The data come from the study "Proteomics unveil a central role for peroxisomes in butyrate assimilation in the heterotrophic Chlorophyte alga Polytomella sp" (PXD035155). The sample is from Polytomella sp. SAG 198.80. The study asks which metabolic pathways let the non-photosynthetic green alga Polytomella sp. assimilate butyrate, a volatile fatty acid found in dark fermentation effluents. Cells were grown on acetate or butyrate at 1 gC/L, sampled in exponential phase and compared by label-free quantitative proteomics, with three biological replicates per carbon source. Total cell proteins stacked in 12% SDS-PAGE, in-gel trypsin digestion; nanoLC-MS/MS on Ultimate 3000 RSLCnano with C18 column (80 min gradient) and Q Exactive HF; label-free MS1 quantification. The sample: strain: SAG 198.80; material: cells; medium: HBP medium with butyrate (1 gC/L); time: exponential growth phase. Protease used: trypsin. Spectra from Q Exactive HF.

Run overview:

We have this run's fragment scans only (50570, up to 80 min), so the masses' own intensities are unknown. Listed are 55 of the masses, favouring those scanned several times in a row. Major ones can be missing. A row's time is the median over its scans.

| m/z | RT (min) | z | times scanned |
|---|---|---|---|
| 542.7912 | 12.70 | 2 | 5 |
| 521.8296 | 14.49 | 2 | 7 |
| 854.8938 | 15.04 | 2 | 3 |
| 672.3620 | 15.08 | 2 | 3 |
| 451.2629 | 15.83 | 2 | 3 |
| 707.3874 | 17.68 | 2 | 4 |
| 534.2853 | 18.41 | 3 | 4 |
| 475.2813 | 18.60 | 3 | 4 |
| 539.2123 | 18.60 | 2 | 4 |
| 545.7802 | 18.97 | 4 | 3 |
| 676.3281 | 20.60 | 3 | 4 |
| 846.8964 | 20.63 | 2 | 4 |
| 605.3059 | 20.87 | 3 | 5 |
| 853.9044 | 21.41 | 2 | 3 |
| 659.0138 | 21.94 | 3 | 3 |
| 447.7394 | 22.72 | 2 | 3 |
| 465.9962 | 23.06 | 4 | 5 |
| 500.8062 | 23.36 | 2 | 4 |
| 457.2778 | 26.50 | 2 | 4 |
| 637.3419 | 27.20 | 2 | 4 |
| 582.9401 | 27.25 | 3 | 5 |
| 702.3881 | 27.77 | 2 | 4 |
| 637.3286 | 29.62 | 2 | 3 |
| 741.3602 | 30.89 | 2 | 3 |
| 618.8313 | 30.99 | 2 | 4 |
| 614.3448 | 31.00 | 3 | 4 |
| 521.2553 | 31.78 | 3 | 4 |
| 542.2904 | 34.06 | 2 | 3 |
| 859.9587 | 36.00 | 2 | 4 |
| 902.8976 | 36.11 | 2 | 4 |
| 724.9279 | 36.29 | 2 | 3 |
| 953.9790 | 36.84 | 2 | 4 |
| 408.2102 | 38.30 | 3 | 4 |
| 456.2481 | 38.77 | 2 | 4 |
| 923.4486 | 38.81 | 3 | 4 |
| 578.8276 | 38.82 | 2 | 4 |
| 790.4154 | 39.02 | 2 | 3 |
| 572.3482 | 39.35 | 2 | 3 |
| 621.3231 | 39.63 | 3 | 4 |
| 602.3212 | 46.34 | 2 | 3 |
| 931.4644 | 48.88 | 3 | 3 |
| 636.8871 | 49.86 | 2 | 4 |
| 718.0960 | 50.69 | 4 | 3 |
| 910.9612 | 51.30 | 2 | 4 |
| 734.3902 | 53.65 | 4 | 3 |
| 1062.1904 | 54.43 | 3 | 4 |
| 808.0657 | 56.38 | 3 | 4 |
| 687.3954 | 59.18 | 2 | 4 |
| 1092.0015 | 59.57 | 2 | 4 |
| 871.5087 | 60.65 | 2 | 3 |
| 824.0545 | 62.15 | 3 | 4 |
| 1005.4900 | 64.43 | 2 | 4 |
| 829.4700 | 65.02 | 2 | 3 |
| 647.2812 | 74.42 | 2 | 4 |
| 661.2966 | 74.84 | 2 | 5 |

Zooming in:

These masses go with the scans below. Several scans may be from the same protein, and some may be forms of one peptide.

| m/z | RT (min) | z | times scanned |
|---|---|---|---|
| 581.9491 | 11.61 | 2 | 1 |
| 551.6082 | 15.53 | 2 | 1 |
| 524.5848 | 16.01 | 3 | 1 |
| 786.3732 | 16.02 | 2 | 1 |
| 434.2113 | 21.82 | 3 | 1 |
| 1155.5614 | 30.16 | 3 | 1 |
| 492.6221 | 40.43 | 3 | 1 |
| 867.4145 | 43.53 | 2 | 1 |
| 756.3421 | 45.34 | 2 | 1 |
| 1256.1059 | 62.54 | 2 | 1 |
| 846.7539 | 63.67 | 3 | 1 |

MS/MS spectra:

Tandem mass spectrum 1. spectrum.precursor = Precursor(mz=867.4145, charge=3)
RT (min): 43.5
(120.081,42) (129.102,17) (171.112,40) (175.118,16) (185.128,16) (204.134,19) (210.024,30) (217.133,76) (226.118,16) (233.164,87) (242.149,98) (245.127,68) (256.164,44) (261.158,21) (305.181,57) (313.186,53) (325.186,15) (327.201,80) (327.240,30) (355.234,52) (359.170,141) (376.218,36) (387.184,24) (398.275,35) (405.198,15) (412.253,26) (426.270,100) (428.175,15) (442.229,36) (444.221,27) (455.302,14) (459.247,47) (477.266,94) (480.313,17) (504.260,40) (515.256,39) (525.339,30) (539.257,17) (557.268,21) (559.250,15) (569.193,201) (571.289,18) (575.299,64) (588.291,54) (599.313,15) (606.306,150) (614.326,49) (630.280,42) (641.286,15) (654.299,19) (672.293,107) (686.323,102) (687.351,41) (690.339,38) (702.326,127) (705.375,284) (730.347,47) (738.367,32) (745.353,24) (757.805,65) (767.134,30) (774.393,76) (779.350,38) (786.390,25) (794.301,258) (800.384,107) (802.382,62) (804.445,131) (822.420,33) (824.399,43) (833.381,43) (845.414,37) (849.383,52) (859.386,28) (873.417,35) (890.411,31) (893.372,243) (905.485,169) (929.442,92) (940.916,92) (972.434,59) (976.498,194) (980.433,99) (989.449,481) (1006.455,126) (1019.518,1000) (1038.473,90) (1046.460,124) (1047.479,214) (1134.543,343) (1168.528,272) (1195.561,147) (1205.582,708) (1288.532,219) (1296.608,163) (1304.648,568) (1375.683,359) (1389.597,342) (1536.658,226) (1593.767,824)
Peaks accounted for:
175.118 → y1 +R
459.247 → y3 +FH
702.326 → y5 +QD
1195.561 → y9
1296.608 → y10 +T
1593.767 → y13 +PSL
569.193 → b6
794.301 → b8 +PQ
893.372 → b9 +V
1006.455 → b10 +I
845.414 → y14-NH3(2+)
325.186 → internal-PQV
120.081 → immonium F
Assignment: HDSGGDPQVIPSLTFAQFQDFHR isolated at M+1
Reliability: highly likely, 90%

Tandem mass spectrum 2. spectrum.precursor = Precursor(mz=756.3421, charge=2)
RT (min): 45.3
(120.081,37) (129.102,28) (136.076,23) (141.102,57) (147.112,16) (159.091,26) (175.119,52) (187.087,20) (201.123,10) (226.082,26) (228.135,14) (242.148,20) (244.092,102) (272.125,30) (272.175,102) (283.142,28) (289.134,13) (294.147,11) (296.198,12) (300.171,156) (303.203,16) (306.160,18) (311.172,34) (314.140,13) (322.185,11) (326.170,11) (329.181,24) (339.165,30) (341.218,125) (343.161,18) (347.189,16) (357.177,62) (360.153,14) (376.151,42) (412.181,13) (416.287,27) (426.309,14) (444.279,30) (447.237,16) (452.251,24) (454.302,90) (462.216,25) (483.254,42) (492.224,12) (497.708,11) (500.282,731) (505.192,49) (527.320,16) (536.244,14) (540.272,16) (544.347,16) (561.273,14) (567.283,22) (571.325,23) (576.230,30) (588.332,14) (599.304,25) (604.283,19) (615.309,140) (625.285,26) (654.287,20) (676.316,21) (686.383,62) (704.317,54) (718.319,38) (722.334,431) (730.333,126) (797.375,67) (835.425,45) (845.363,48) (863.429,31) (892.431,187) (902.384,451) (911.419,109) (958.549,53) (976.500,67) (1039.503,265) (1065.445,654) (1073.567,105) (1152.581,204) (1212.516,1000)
Peaks accounted for:
175.119 → y1 +R
500.282 → y4 +PLD
615.309 → y5 +D
730.333 → y6 +D
845.363 → y7 +D
902.384 → y8 +G
1065.445 → y9 +Y
1212.516 → y10 +F
300.171 → b2 +IW
447.237 → b3 +F
483.254 → y4-NH3
272.175 → a2
326.170 → internal-DPL
120.081 → immonium F
136.076 → immonium Y
159.091 → immonium W
Assignment: IWFYGDDDPLDR
Reliability: almost certain, 99%

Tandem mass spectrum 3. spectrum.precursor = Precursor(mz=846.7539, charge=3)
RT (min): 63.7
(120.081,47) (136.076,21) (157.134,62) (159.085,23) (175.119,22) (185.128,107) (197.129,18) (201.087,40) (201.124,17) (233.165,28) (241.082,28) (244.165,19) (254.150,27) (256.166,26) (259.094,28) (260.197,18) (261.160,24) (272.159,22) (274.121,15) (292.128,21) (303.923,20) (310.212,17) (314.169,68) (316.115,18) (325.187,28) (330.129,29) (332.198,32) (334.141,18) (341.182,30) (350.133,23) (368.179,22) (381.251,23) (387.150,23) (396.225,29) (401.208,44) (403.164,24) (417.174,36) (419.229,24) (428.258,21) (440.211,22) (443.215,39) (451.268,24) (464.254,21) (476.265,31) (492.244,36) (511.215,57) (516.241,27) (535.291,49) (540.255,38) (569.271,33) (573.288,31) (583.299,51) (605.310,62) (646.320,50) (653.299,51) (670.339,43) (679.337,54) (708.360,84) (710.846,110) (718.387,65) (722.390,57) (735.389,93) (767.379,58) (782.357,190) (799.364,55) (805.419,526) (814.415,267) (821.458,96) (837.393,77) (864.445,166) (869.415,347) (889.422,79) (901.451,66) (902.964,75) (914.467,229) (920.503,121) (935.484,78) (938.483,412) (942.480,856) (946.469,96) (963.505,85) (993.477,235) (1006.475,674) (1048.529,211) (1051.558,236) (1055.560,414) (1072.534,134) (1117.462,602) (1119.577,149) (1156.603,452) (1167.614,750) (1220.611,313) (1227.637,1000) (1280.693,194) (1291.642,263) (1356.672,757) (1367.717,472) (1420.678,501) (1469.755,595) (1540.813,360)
Peaks accounted for:
175.119 → y1 +R
540.255 → y4 +FAM(+15.99)
869.415 → y7 +SIE
1006.475 → y8 +H
1119.577 → y9 +L
1220.611 → y10 +T
1291.642 → y11 +A
646.320 → y11(2+)
1420.678 → y12 +E
710.846 → y12(2+)
767.379 → y13(2+) +L
902.964 → y16(2+) +LSA
946.469 → y17(2+) +S
1048.529 → y19(2+) +GF
185.128 → b2 +LA
314.169 → b3 +E
443.215 → b4 +E
935.484 → b18(2+)
718.387 → y6-CH4SO
805.419 → y7-CH4SO
942.480 → y8-CH4SO
1055.560 → y9-CH4SO
1156.603 → y10-CH4SO
1227.637 → y11-CH4SO
735.389 → y13-CH4SO(2+)
1540.813 → y14-CH4SO
157.134 → a2
254.150 → internal-LSA-H2O
272.159 → internal-LSA
292.128 → internal-GFS
316.115 → internal-EEG
330.129 → internal-AEE
334.141 → internal-EGF
387.150 → internal-AEEG
451.268 → internal-LHSI
120.081 → immonium F
Assignment: LAEEGFSLSALEATLHSIEFAM(+15.99)R
Reliability: almost certain, 99%

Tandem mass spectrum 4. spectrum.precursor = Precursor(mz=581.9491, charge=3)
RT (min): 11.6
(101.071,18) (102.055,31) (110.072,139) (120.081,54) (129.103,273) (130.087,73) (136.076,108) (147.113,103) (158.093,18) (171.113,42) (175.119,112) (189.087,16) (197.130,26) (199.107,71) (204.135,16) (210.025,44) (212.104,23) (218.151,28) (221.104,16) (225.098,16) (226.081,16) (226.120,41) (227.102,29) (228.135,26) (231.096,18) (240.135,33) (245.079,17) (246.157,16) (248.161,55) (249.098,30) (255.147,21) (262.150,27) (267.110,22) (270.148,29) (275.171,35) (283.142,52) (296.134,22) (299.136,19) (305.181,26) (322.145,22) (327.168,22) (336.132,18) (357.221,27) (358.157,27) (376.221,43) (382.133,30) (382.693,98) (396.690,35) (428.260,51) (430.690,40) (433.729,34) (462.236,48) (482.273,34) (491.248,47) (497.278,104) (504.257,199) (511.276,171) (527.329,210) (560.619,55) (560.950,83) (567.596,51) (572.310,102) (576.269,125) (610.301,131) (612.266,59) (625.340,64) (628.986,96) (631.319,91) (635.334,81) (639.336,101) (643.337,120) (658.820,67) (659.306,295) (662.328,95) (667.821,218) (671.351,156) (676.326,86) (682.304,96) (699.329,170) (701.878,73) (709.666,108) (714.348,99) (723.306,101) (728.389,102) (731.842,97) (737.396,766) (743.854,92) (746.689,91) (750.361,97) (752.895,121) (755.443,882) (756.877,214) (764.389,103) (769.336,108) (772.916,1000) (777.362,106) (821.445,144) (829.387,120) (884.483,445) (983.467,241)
Peaks accounted for:
147.113 → y1 +K
218.151 → y2 +A
576.269 → y5 +DDQ
723.306 → y6 +M(+15.99)
430.690 → y7(2+) +H
357.221 → b3 +RLS
428.260 → b4 +A
527.329 → b5 +V
755.443 → b7 +LD
884.483 → b8 +E
511.276 → b9(2+) +H
129.103 → y1-H2O
130.087 → y1-NH3
560.619 → precursor-CH4SO(3+)
382.133 → internal-DEH
101.071 → immonium Q
102.055 → immonium E
110.072 → immonium H
560.950 → precursor-CH4SO(3+) M+1
Assignment: RLSAVLDEHM(+15.99)DDQAK
Reliability: almost certain, 99%

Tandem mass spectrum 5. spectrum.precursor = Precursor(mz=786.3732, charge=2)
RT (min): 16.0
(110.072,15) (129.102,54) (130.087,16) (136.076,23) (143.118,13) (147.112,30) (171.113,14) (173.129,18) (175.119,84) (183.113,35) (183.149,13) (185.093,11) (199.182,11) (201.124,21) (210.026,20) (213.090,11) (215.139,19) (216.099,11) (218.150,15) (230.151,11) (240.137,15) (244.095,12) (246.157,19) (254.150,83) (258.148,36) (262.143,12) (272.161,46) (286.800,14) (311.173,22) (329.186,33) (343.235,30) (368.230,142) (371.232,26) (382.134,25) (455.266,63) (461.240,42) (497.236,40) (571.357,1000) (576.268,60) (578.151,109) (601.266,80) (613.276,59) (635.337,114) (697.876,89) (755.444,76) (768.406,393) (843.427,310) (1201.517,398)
Compared with scan 4, the neutral mass is about 172.09 Da lighter. Recurring here: that scan's y1, y2 and y5.
Peaks accounted for:
147.112 → y1 +K
218.150 → y2 +A
461.240 → y4 +DQ
576.268 → y5 +D
1201.517 → y10
601.266 → y10(2+)
201.124 → b2 +LS
272.161 → b3 +A
371.232 → b4 +V
129.102 → y1-H2O
130.087 → y1-NH3
329.186 → y3-NH3
183.113 → b2-H2O
254.150 → b3-H2O
173.129 → a2
343.235 → a4
240.137 → internal-SAV-H2O
258.148 → internal-SAV
382.134 → internal-DEH
110.072 → immonium H
Assignment: LSAVLDEHMDDQAK
Reliability: almost certain, 99%

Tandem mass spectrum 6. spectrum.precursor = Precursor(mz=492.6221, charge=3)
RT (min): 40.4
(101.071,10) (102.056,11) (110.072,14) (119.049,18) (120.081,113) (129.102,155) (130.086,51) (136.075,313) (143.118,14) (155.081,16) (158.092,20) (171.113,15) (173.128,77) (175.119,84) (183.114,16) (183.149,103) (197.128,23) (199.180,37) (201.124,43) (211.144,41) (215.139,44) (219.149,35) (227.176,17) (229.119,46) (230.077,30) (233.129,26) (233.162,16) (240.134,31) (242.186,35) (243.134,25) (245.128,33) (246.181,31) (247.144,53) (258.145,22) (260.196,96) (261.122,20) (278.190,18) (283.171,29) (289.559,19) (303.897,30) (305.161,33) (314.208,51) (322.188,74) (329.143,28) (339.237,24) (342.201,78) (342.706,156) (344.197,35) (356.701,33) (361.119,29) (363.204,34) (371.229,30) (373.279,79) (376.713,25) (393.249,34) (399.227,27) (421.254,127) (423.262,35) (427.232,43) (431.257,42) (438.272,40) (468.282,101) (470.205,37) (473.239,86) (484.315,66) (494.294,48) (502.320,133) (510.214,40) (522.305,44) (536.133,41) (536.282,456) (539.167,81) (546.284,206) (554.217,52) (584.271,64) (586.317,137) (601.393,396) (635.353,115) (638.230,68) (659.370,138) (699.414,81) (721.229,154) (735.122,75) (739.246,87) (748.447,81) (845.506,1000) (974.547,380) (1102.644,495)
Peaks accounted for:
260.196 → y2 +LK
373.279 → y3 +L
502.320 → y4 +E
601.393 → y5 +V
748.447 → y6 +F
845.506 → y7 +P
423.262 → y7(2+)
1102.644 → y9 +KE
261.122 → b2 +YP
129.102 → y1-H2O
130.086 → y1-NH3
242.186 → y2-H2O
484.315 → y4-H2O
233.129 → a2
183.149 → internal-PI-CO
199.180 → internal-LL-CO
201.124 → internal-VE-CO
211.144 → internal-PI
215.139 → internal-EL-CO
219.149 → internal-FV-CO
227.176 → internal-LL
229.119 → internal-VE
240.134 → internal-KE-H2O
243.134 → internal-EL
245.128 → internal-PF
247.144 → internal-FV
258.145 → internal-KE
339.237 → internal-PIK
342.201 → internal-VEL
344.197 → internal-PFV
371.229 → internal-IKE
468.282 → internal-PIKE
473.239 → internal-EPFV
586.317 → internal-PFVEL
102.056 → immonium E
120.081 → immonium F
136.075 → immonium Y
Assignment: YPIKEPFVELLK
Reliability: almost certain, 99%

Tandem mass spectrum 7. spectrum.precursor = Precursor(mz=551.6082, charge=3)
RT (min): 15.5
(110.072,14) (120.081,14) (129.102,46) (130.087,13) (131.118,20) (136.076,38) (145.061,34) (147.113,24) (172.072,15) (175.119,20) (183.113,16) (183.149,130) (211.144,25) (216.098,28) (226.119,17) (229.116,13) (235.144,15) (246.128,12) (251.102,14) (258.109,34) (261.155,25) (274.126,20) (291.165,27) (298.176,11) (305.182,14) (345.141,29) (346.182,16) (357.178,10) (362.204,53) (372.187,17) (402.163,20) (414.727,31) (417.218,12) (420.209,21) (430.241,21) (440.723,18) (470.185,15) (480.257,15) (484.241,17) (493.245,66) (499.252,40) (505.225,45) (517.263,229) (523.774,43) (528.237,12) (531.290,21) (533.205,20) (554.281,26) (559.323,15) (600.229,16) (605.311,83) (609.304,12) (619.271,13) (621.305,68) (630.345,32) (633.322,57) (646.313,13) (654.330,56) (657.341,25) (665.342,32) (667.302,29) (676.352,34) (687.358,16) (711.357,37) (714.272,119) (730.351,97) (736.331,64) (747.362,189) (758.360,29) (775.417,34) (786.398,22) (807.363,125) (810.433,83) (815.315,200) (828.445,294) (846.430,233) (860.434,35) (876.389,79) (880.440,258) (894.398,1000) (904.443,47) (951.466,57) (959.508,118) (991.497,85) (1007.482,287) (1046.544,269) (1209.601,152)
Peaks accounted for:
147.113 → y1 +K
261.155 → y2 +N
505.225 → y4 +DE
633.322 → y5 +K
747.362 → y6 +N
846.430 → y7 +V
959.508 → y8 +L
480.257 → y8(2+)
1046.544 → y9 +S
523.774 → y9(2+)
1209.601 → y10 +Y
605.311 → y10(2+)
145.061 → b2 +SG
216.098 → b3 +A
345.141 → b4 +E
129.102 → y1-H2O
130.087 → y1-NH3
372.187 → y3-H2O
258.109 → internal-GAE
357.178 → internal-GAEV
136.076 → immonium Y
Assignment: SGAEVYSLVNKDENK
Reliability: almost certain, 99%

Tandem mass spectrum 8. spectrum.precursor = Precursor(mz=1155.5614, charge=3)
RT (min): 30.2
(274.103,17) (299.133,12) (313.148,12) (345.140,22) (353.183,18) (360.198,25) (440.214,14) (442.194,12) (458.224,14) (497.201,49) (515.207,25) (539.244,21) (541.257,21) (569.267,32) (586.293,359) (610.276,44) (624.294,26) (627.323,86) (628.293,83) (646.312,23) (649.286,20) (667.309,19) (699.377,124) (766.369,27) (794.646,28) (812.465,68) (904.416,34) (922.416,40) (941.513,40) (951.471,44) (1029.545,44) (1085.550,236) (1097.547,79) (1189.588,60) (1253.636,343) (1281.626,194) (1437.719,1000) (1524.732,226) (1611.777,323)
Peaks accounted for:
360.198 → y3 +GQR
586.293 → y5 +PE
699.377 → y6 +L
812.465 → y7 +I
941.513 → y8 +E
1085.550 → y10 +GS
1253.636 → y12 +PA
627.323 → y12(2+)
1437.719 → y14 +PS
1611.777 → y16 +SS
1097.547 → y22(2+)
1189.588 → y24(2+) +PS
1281.626 → y26(2+) +PS
274.103 → b3 +SDA
345.140 → b4 +A
646.312 → b7 +STL
569.267 → y5-NH3
515.207 → b6-H2O
628.293 → b7-H2O
313.148 → internal-SPAG
353.183 → internal-PSAP
440.214 → internal-PSAPS
442.194 → internal-PAGSE
458.224 → internal-PSVSS
Assignment: SDAASTLPSAPSPSPN(+0.98)SPSVSSPSPAGSEILPEGQR isolated at M+2
Reliability: more likely than not, 75%
Alternatives: SDAASTLPSAPSPSPNSPSVSSPSPAGSEILPEGQR isolated at M+3 (less likely, 15%)

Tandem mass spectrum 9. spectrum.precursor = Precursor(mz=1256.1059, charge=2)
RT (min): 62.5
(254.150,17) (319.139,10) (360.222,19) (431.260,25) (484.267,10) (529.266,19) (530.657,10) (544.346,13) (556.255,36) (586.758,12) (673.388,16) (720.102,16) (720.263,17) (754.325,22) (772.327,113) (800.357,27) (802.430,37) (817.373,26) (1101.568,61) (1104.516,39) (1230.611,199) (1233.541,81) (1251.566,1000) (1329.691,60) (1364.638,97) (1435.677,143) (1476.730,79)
Peaks accounted for:
360.222 → y4
431.260 → y5 +A
544.346 → y6 +L
673.388 → y7 +E
802.430 → y8 +E
1101.568 → y11 +AEV
1230.611 → y12 +E
1329.691 → y13 +V
1476.730 → y14 +F
254.150 → b3-H2O
529.266 → b6-H2O
Assignment: ATVAGFENEDFVEAEVEELAAAAK isolated at M+1
Reliability: highly likely, 85%

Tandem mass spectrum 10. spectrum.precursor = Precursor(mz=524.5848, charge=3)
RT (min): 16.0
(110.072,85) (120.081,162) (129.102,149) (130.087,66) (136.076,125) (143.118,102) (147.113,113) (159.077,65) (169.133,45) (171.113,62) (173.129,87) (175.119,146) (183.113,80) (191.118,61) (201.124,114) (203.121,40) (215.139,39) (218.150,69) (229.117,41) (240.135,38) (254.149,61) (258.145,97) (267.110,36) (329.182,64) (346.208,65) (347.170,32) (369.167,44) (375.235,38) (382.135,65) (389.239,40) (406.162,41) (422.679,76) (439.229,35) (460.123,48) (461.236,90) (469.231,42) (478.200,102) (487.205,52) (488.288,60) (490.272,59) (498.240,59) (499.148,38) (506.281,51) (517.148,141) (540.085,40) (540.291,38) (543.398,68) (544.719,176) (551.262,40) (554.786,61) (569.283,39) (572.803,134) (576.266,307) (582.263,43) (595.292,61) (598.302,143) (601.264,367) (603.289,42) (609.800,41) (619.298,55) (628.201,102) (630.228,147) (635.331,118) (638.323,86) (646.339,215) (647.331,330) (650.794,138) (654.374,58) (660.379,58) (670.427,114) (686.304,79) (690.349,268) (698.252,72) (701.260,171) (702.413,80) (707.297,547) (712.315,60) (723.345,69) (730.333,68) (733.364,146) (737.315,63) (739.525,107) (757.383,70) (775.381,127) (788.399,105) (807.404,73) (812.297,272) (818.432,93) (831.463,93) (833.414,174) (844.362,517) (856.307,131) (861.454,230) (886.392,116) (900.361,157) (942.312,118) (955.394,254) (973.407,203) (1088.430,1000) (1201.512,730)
Same neutral mass as scan 5, in a different charge state and at about the same time. Recurring here: scan 5's b2, y1, y2, y4, y5, y10 and y10(2+).
Peaks accounted for:
147.113 → y1 +K
218.150 → y2 +A
346.208 → y3 +Q
461.236 → y4 +D
576.266 → y5 +D
707.297 → y6 +M
844.362 → y7 +H
422.679 → y7(2+)
973.407 → y8 +E
487.205 → y8(2+)
1088.430 → y9 +D
544.719 → y9(2+)
1201.512 → y10 +L
601.264 → y10(2+)
650.794 → y11(2+) +V
201.124 → b2 +LS
129.102 → y1-H2O
130.087 → y1-NH3
329.182 → y3-NH3
955.394 → y8-H2O
478.200 → y8-H2O(2+)
183.113 → b2-H2O
254.149 → b3-H2O
173.129 → a2
143.118 → internal-AV-CO
159.077 → internal-SA
171.113 → internal-AV
229.117 → internal-LD
240.135 → internal-SAV-H2O
258.145 → internal-SAV
267.110 → internal-EH
382.135 → internal-DEH
110.072 → immonium H
Assignment: LSAVLDEHMDDQAK
Reliability: almost certain, 99%

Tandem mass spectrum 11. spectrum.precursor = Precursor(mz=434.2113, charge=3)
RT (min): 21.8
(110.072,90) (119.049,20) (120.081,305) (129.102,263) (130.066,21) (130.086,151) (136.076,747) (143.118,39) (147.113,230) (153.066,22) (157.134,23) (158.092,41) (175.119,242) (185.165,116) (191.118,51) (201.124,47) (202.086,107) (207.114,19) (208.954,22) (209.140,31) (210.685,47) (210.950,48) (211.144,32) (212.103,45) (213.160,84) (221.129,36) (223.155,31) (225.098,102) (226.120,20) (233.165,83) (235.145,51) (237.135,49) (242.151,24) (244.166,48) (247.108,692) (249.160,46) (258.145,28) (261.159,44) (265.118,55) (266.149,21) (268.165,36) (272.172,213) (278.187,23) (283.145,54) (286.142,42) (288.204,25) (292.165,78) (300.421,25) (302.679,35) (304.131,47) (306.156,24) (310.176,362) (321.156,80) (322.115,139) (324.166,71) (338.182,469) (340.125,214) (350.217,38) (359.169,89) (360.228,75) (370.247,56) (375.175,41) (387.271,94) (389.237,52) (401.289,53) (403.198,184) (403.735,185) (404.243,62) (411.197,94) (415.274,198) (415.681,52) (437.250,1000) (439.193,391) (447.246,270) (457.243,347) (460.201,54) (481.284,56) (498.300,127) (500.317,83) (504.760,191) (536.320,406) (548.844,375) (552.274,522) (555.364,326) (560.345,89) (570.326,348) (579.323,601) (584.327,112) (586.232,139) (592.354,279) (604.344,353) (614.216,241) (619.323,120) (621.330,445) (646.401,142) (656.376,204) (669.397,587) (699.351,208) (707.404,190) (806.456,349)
Peaks accounted for:
147.113 → y1 +K
310.176 → y2 +Y
457.243 → y3 +F
570.326 → y4 +L
669.397 → y5 +V
806.456 → y6 +H
403.735 → y6(2+)
447.246 → y7(2+) +S
504.760 → y8(2+) +D
129.102 → y1-H2O
130.086 → y1-NH3
292.165 → y2-H2O
614.216 → b5-H2O
265.118 → a2
306.156 → internal-SHV-H2O
322.115 → internal-DSH-H2O
324.166 → internal-SHV
340.125 → internal-DSH
350.217 → internal-HVL
360.228 → internal-VLF
437.250 → internal-SHVL
439.193 → internal-DSHV
110.072 → immonium H
120.081 → immonium F
136.076 → immonium Y
Assignment: EYDSHVLFYK
Reliability: almost certain, 99%

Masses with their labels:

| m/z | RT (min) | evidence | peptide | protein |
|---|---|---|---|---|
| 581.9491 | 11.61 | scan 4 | RLSAVLDEHM(+15.99)DDQAK | Peptidase M16C associated domain-containing protein (A0A7S0UVG3) |
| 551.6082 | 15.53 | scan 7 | SGAEVYSLVNKDENK | Peptidase M16C associated domain-containing protein (A0A7S0UVG3) |
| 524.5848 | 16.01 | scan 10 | LSAVLDEHMDDQAK | Peptidase M16C associated domain-containing protein (A0A7S0UVG3) |
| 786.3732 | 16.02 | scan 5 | LSAVLDEHMDDQAK | Peptidase M16C associated domain-containing protein (A0A7S0UVG3) |
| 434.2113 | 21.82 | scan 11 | EYDSHVLFYK | Peptidase M16C associated domain-containing protein (A0A7S0UVG3) |
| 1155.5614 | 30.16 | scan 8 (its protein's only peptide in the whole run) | SDAASTLPSAPSPSPN(+0.98)SPSVSSPSPAGSEILPEGQR isolated at M+2 (uncertain) | Uncharacterized protein (A0A7S0YJ41) (rests on one peptide) |
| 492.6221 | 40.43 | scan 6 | YPIKEPFVELLK | Peptidase M16C associated domain-containing protein (A0A7S0UVG3) |
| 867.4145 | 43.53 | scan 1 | HDSGGDPQVIPSLTFAQFQDFHR isolated at M+1 | Peptidase M16C associated domain-containing protein (A0A7S0UVG3) |
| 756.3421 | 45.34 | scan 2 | IWFYGDDDPLDR | Peptidase M16C associated domain-containing protein (A0A7S0UVG3) |
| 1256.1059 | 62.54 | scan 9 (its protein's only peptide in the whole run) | ATVAGFENEDFVEAEVEELAAAAK isolated at M+1 | Uncharacterized protein (A0A7S0YJ41) (rests on one peptide) |
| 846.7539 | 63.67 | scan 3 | LAEEGFSLSALEATLHSIEFAM(+15.99)R | Peptidase M16C associated domain-containing protein (A0A7S0UVG3) |

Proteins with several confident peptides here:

- Scans 1, 2, 3, 4, 5, 6, 7, 10 and 11: 8 peptides of Peptidase M16C associated domain-containing protein (PPAR00522_LOCUS9096, A0A7S0UVG3, Polytomella parva). These scans cover residues 139-148, 152-166, 197-208, 312-334, 344-355, 358-372 and 552-574 of its 748 residues.
- Scans 8 and 9: 2 peptides of Uncharacterized protein (PPAR00522_LOCUS13961, A0A7S0YJ41, Polytomella parva). These scans cover residues 245-280 and 310-333 of its 397 residues.